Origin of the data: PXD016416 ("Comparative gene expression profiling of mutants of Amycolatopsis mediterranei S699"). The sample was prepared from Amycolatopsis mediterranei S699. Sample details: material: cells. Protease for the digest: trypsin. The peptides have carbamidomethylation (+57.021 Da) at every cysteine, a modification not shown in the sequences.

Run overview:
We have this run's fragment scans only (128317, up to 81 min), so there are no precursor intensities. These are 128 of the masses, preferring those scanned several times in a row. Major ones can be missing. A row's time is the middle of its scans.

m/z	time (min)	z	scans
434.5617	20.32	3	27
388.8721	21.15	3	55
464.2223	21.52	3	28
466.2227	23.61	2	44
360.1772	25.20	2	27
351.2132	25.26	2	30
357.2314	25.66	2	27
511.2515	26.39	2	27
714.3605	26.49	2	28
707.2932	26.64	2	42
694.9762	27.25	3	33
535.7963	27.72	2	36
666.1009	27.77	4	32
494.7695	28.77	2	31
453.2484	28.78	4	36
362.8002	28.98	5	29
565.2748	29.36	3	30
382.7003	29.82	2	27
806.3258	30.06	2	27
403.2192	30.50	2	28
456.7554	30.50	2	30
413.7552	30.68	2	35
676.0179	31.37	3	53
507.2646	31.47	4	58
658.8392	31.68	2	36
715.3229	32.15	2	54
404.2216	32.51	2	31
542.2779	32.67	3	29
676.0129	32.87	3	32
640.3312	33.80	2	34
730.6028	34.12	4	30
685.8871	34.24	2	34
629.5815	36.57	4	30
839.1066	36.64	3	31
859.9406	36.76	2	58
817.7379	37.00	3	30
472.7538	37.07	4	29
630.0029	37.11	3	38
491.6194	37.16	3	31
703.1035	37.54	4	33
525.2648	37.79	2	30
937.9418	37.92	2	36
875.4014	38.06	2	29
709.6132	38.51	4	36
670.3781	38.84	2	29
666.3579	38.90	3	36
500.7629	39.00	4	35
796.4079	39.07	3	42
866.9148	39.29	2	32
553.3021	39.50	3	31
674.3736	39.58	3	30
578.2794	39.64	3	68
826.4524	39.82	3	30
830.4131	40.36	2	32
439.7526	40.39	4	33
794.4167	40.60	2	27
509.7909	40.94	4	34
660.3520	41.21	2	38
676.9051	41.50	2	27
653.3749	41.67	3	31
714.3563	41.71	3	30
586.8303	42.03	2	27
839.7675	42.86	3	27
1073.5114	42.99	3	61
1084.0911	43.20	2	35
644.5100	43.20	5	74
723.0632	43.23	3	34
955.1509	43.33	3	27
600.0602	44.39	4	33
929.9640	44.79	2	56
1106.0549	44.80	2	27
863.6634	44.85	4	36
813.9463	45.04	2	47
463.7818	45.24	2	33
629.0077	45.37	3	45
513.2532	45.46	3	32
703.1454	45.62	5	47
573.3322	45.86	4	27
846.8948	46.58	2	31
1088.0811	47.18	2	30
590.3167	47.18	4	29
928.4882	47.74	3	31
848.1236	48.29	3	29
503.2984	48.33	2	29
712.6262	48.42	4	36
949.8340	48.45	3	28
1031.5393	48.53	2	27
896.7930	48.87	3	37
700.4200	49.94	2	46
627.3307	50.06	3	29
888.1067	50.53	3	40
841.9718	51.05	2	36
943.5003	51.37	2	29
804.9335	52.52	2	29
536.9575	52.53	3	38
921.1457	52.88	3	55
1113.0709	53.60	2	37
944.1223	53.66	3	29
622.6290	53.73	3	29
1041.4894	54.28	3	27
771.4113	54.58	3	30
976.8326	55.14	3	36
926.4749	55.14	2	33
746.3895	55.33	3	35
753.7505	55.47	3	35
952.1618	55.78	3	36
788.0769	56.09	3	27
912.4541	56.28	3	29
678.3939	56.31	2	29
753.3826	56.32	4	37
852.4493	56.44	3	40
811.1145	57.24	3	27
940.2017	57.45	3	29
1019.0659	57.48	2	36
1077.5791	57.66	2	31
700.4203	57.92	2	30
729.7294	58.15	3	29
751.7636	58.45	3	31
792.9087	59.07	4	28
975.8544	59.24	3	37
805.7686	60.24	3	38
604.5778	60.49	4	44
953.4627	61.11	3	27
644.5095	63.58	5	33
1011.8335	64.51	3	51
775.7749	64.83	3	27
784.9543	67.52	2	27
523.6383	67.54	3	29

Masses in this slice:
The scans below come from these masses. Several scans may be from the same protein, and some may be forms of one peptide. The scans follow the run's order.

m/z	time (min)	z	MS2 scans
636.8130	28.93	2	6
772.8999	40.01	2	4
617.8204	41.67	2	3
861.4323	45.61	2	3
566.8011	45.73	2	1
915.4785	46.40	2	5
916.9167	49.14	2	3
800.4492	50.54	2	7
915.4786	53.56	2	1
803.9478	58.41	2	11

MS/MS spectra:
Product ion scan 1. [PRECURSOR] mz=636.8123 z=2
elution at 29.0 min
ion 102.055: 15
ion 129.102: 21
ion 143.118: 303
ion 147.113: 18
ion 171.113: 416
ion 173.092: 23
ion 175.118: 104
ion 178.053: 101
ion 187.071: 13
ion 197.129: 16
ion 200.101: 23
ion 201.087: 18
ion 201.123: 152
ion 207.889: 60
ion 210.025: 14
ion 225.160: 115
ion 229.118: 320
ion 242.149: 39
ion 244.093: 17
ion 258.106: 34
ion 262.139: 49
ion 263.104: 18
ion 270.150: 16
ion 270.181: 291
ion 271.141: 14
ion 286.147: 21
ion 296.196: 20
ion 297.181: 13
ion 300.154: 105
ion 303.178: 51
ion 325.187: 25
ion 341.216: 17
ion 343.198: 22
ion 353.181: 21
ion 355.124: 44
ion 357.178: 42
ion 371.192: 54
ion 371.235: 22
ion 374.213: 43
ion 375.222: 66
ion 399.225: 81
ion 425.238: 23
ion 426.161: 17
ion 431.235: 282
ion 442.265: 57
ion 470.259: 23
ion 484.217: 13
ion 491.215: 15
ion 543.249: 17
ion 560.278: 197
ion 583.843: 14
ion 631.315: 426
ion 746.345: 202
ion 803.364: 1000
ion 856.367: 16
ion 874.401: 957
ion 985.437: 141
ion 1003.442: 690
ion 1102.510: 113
Top candidate: GLVEAGDAEGAQR
Certainty: near certain
Fragment ions:
  175.118 y1
  303.178 y2
  374.213 y3
  431.235 y4
  560.278 y5
  631.315 y6
  746.345 y7
  803.364 y8
  874.401 y9
  1003.442 y10
  1102.510 y11
  171.113 b2
  270.181 b3
  399.225 b4
  470.259 b5
  286.147 y2-17
  543.249 y5-17
  985.437 y10-18
  143.118 a2
  442.265 a5
  173.092 int EA-28
  187.071 int DA
  200.101 int AQ
  201.087 int EA
  201.123 int VE-28
  229.118 int VE
  244.093 int AGD
  258.106 int EAG
  300.154 int VEA
  357.178 int VEAG
  102.055 Imm-E

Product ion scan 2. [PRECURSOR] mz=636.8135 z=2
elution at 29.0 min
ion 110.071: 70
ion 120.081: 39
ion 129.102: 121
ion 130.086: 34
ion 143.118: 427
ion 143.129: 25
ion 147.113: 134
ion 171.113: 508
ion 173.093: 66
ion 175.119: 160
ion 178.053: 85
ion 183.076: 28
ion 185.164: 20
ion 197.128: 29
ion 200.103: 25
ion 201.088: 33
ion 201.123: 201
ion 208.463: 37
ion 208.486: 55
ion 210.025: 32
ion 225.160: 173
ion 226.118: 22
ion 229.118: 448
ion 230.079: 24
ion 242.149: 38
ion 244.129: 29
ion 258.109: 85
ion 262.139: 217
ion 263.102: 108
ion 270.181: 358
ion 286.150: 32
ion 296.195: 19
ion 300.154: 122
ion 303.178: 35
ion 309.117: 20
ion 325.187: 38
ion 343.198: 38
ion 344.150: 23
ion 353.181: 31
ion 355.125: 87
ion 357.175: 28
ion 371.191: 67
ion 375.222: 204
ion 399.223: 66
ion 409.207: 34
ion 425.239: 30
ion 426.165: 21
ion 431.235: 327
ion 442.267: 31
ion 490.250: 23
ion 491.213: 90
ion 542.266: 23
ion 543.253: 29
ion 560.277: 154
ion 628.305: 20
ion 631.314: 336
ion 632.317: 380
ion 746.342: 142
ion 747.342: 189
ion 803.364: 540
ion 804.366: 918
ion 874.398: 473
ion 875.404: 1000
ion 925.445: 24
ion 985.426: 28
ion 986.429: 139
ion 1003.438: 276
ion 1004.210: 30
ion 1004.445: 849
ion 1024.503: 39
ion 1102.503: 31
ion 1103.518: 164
Same precursor as scan 1 and at about the same time. The peaks in common include scan 1's y4, y5, y6, y7, y8, y9, y10 and y11.
Top candidate: GLVEAGDAEGAQR
Certainty: near certain
Fragment ions:
  175.119 y1
  303.178 y2
  431.235 y4
  560.277 y5
  631.314 y6
  746.342 y7
  803.364 y8
  874.398 y9
  1003.438 y10
  1102.503 y11
  171.113 b2
  270.181 b3
  399.223 b4
  286.150 y2-17
  542.266 y5-18
  543.253 y5-17
  985.426 y10-18
  143.118 a2
  628.305 p-17^2+
  258.109 int EAG
  300.154 int VEA
  357.175 int VEAG

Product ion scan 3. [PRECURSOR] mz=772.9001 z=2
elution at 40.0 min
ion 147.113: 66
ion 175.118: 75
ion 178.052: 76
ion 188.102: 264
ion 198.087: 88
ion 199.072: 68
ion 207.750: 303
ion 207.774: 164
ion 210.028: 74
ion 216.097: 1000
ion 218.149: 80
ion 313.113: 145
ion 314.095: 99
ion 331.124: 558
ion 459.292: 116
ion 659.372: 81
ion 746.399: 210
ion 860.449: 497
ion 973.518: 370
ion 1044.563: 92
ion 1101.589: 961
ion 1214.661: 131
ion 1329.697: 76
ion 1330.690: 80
Top candidate: NTDIGAINSAEQLAK
Certainty: near certain
Fragment ions:
  147.113 y1
  218.149 y2
  459.292 y4
  659.372 y6
  746.399 y7
  860.449 y8
  973.518 y9
  1044.563 y10
  1101.589 y11
  1214.661 y12
  1329.697 y13
  216.097 b2
  331.124 b3
  198.087 b2-18
  199.072 b2-17
  313.113 b3-18
  314.095 b3-17
  188.102 a2
  1330.690 y13 isotope

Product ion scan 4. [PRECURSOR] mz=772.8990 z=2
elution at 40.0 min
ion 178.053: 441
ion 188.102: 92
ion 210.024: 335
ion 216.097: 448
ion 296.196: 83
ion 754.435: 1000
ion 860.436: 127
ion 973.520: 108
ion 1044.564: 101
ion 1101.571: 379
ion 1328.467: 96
The same precursor as scan 3 and at about the same time. The peaks in common include scan 3's b2, y8, y9, y10 and y11.
Top candidate: NTDIGAINSAEQLAK
Certainty: very likely
Fragment ions:
  860.436 y8
  973.520 y9
  1044.564 y10
  1101.571 y11
  216.097 b2
  188.102 a2

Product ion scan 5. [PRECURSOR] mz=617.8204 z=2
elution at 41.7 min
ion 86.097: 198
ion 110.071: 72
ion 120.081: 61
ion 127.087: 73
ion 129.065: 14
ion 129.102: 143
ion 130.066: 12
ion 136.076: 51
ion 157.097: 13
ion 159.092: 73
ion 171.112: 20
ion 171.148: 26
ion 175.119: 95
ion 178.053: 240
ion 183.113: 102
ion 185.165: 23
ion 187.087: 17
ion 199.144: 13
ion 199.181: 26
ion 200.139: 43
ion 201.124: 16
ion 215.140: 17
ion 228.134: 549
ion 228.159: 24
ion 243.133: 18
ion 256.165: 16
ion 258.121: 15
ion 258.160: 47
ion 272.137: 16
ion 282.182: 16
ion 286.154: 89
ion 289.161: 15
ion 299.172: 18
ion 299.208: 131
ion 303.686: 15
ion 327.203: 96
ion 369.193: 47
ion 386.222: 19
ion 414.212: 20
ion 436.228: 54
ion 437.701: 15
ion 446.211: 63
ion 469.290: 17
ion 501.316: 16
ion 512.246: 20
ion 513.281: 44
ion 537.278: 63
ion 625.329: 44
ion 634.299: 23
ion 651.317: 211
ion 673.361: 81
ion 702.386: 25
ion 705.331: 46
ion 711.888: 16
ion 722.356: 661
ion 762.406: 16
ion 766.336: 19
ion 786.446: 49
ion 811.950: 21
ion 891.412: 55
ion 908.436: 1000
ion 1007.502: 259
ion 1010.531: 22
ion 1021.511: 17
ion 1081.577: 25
Top candidate: AGVVWANTFNR
Certainty: near certain
Fragment ions:
  175.119 y1
  289.161 y2
  436.228 y3
  537.278 y4
  651.317 y5
  722.356 y6
  908.436 y7
  1007.502 y8
  129.065 b2
  228.134 b3
  327.203 b4
  513.281 b5
  272.137 y2-17
  634.299 y5-17
  705.331 y6-17
  891.412 y7-17
  446.211 y7-17^2+
  200.139 a3
  299.208 a4
  129.102 int GV-28
  157.097 int GV
  171.148 int VV-28
  199.144 int VV
  256.165 int GVV
  258.160 int VW-28
  286.154 int VW
  120.081 Imm-F
  159.092 Imm-W

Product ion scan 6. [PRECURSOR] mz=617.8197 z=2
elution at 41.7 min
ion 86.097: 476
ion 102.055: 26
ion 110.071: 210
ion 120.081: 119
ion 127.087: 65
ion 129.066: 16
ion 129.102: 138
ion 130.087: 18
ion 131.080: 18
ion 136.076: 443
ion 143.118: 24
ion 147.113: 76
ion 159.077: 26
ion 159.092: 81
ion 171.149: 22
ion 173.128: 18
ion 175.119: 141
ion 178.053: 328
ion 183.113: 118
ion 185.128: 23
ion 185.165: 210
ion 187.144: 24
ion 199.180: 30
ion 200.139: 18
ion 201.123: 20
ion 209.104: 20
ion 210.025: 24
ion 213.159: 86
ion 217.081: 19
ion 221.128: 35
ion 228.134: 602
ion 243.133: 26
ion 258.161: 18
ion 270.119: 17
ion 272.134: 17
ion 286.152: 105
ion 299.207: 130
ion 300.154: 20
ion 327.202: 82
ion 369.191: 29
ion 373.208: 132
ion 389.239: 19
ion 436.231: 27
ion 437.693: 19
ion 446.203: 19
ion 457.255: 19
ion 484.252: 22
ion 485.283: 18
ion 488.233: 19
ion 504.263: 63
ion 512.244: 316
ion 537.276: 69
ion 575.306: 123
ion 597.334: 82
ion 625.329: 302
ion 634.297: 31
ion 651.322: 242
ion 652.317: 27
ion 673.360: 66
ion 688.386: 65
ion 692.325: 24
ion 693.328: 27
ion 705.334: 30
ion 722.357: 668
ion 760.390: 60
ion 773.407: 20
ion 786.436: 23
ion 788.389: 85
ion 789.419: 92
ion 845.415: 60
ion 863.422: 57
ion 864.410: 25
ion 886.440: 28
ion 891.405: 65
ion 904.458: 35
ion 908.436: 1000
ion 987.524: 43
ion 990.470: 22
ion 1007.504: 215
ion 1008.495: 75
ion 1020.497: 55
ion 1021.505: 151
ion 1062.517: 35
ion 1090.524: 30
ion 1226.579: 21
The same precursor as scan 5 and at about the same time. Shared peaks include scan 5's b4, y1, y3, y4, y5, y6, y7 and y8.
Top candidate: AGVVWANTFNR
Certainty: near certain
Fragment ions:
  175.119 y1
  436.231 y3
  537.276 y4
  651.322 y5
  722.357 y6
  908.436 y7
  1007.504 y8
  129.066 b2
  228.134 b3
  327.202 b4
  272.134 y2-17
  634.297 y5-17
  705.334 y6-17
  891.405 y7-17
  990.470 y8-17
  200.139 a3
  299.207 a4
  258.161 int VW-28
  286.152 int VW
  120.081 Imm-F
  159.092 Imm-W

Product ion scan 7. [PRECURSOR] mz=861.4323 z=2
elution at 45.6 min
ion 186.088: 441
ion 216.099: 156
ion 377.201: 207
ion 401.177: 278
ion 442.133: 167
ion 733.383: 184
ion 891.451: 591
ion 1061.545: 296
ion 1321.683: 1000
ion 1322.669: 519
Top candidate: ANNTPYGLSAGIWTEK
Certainty: very likely
Fragment ions:
  377.201 y3
  733.383 y6
  891.451 y8
  1061.545 y10
  1321.683 y12
  186.088 b2
  401.177 b4

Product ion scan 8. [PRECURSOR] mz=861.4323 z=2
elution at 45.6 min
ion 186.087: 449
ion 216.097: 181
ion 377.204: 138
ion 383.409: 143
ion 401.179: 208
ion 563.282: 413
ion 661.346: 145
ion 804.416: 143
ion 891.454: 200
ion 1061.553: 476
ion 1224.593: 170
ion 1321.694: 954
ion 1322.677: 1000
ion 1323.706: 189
Same precursor as scan 7 and at about the same time. The peaks in common include that scan's b2, b4, y3, y8, y10 and y12.
Top candidate: ANNTPYGLSAGIWTEK
Certainty: very likely
Fragment ions:
  377.204 y3
  563.282 y4
  804.416 y7
  891.454 y8
  1061.553 y10
  1321.694 y12
  661.346 y12^2+
  186.087 b2
  401.179 b4
  216.097 int NT

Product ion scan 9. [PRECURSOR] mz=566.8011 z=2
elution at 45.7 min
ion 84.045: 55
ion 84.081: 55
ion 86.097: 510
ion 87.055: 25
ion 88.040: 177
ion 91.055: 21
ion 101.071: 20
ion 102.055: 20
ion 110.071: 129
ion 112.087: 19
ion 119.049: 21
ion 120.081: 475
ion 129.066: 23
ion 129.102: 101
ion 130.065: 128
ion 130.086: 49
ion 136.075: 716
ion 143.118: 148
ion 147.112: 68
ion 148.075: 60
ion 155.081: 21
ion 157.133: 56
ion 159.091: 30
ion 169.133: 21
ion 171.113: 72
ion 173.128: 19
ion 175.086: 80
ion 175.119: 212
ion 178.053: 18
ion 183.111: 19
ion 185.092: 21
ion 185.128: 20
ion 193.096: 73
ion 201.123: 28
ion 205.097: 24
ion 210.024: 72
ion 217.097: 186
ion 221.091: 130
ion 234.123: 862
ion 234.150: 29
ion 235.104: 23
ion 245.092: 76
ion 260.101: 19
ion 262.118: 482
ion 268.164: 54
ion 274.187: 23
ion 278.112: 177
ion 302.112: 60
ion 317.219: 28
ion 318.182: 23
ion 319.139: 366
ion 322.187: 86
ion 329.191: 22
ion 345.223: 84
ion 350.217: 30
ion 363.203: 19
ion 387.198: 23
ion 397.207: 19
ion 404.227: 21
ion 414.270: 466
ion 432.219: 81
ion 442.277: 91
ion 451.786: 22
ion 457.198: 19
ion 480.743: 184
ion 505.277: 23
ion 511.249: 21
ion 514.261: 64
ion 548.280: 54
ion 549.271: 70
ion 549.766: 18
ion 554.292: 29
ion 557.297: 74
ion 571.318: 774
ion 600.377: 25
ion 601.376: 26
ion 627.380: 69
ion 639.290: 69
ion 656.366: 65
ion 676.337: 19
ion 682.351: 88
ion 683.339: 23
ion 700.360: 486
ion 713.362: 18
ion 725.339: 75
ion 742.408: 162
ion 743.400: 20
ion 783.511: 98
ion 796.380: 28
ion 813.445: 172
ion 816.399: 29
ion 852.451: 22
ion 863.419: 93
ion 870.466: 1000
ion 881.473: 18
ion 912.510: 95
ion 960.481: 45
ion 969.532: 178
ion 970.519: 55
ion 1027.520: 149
Top candidate: YGGLDNVPGIK
Certainty: near certain
Fragment ions:
  147.112 y1
  317.219 y3
  414.270 y4
  627.380 y6
  742.408 y7
  912.510 y9
  969.532 y10
  221.091 b2
  278.112 b3
  129.102 y1-18
  130.086 y1-17
  260.101 b3-18
  193.096 a2
  268.164 int PGI
  84.081 Imm-K-17
  86.097 Imm-L/I
  87.055 Imm-N
  88.040 Imm-D
  136.075 Imm-Y
Likely co-fragmented peptide: NFGIEPEAVR/2 at m/z 566.29, with y1 175.119, b2 262.118, y2 274.187, b3 319.139, y3 345.223, b4 432.219, y5 571.318, y6 700.360, y7 813.445, y8 870.466

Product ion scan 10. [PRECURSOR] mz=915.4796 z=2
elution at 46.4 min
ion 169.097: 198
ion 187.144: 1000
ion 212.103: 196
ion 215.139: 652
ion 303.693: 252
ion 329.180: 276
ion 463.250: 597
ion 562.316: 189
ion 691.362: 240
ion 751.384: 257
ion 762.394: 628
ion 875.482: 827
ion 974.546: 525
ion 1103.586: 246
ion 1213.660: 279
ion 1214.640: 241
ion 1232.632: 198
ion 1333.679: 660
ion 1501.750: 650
Top candidate: TINPATEEVLAEVGTASK
Certainty: near certain
Fragment ions:
  463.250 y5
  562.316 y6
  691.362 y7
  762.394 y8
  875.482 y9
  974.546 y10
  1103.586 y11
  1232.632 y12
  1333.679 y13
  1501.750 y15
  751.384 y15^2+
  215.139 b2
  329.180 b3
  187.144 a2
  169.097 int PA
  212.103 int NP

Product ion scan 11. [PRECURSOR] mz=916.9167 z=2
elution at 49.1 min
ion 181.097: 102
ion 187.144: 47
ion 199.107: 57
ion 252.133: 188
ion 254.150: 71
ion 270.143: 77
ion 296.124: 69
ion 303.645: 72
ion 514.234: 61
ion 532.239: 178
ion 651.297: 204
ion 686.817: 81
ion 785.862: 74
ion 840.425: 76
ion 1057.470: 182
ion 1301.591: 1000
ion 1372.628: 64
Top candidate: FDPTAPFGGYQESGFGR
Certainty: very likely
Fragment ions:
  1057.470 y10
  1301.591 y12
  651.297 y12^2+
  1372.628 y13
  686.817 y13^2+
  785.862 y15^2+
  532.239 b5
  514.234 b5-18
  181.097 int PT-18
  199.107 int PT
  252.133 int PTA-18
  270.143 int PTA

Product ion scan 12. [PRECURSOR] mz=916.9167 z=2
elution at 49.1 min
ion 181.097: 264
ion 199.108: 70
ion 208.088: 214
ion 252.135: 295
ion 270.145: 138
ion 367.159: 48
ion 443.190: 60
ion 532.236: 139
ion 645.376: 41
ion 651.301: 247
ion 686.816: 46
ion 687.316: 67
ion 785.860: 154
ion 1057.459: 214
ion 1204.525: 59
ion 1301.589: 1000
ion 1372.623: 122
Same precursor as scan 11 and at about the same time. The peaks in common include scan 11's b5, y10, y12, y12^2+, y13, y13^2+ and y15^2+.
Top candidate: FDPTAPFGGYQESGFGR
Certainty: very likely
Fragment ions:
  1057.459 y10
  1204.525 y11
  1301.589 y12
  651.301 y12^2+
  1372.623 y13
  686.816 y13^2+
  785.860 y15^2+
  532.236 b5
  443.190 b4-18
  181.097 int PT-18
  199.108 int PT
  252.135 int PTA-18
  270.145 int PTA
  687.316 y13^2+ isotope

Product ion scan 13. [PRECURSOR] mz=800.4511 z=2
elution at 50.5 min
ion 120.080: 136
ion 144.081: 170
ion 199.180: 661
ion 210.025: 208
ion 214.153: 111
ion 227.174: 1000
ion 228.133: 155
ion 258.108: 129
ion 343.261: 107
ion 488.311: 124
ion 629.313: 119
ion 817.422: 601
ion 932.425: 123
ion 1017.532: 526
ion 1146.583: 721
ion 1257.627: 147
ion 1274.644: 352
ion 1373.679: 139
Top candidate: LLVQESIAEEVLEK
Certainty: very likely
Fragment ions:
  488.311 y4
  817.422 y7
  1017.532 y9
  1146.583 y10
  1274.644 y11
  227.174 b2
  1257.627 y11-17
  629.313 y11-17^2+
  199.180 a2
  228.133 int VQ
  258.108 int QE

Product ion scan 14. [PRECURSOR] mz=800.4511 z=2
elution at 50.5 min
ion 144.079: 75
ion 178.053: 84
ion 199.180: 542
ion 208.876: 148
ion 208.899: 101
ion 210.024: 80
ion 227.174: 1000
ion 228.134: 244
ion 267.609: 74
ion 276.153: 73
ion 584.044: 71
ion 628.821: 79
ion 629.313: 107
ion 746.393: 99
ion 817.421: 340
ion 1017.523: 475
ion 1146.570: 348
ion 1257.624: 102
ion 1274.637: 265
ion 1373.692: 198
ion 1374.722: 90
The same precursor as scan 13 and at about the same time. Shared peaks include scan 13's b2, y7, y9, y10 and y11.
Top candidate: LLVQESIAEEVLEK
Certainty: very likely
Fragment ions:
  276.153 y2
  746.393 y6
  817.421 y7
  1017.523 y9
  1146.570 y10
  1274.637 y11
  1373.692 y12
  227.174 b2
  1257.624 y11-17
  628.821 y11-18^2+
  629.313 y11-17^2+
  199.180 a2
  228.134 int VQ

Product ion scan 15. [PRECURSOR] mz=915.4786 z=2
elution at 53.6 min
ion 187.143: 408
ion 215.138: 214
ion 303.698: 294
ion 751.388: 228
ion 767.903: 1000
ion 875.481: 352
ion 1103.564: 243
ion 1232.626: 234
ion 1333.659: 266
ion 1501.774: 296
Same precursor as scan 10, but 7 min later. The peaks in common include scan 10's b2, y9, y12, y15 and y15^2+.
Top candidate: TINPATEEVLAEVGTASK
Certainty: very likely
Fragment ions:
  875.481 y9
  1232.626 y12
  1501.774 y15
  751.388 y15^2+
  215.138 b2
  187.143 a2

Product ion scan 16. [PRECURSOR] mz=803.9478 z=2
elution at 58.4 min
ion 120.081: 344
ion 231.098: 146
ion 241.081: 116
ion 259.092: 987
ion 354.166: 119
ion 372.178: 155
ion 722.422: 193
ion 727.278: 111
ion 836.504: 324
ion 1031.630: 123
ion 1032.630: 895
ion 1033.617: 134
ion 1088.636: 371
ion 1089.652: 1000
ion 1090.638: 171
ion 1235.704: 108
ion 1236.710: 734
Top candidate: EEIFGPVLSVLTFR
Certainty: very likely
Fragment ions:
  722.422 y6
  1031.630 y9
  1088.636 y10
  1235.704 y11
  259.092 b2
  372.178 b3
  241.081 b2-18
  354.166 b3-18
  231.098 a2
  120.081 Imm-F

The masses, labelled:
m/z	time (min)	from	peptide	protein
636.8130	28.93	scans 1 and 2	GLVEAGDAEGAQR	NAD-dependent aldehyde dehydrogenase (A0A9R0NRR8)
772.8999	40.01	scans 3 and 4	NTDIGAINSAEQLAK	NAD-dependent aldehyde dehydrogenase (A0A9R0NRR8)
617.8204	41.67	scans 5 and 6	AGVVWANTFNR	NAD-dependent aldehyde dehydrogenase (A0A9R0NRR8)
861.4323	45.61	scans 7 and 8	ANNTPYGLSAGIWTEK	NAD-dependent aldehyde dehydrogenase (A0A9R0NRR8)
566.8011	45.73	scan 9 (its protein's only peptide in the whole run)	YGGLDNVPGIK	Transglycosylase (A0A9R0P7Q1) (rests on one peptide)
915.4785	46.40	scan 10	TINPATEEVLAEVGTASK	NAD-dependent aldehyde dehydrogenase (A0A9R0NRR8)
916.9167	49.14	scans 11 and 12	FDPTAPFGGYQESGFGR	NAD-dependent aldehyde dehydrogenase (A0A9R0NRR8)
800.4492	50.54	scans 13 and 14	LLVQESIAEEVLEK	NAD-dependent aldehyde dehydrogenase (A0A9R0NRR8)
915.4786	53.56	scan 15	TINPATEEVLAEVGTASK	NAD-dependent aldehyde dehydrogenase (A0A9R0NRR8)
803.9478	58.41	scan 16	EEIFGPVLSVLTFR	NAD-dependent aldehyde dehydrogenase (A0A9R0NRR8)

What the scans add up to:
- Scans 1, 2, 3, 4, 5, 6, 7, 8, 10, 11, 12, 13, 14, 15 and 16: 8 peptides of NAD-dependent aldehyde dehydrogenase (RAM_04495, A0A9R0NRR8). These scans cover residues 40-57, 297-310, 327-341, 344-356, 387-400, 409-424 and 437-464 of its 477 residues.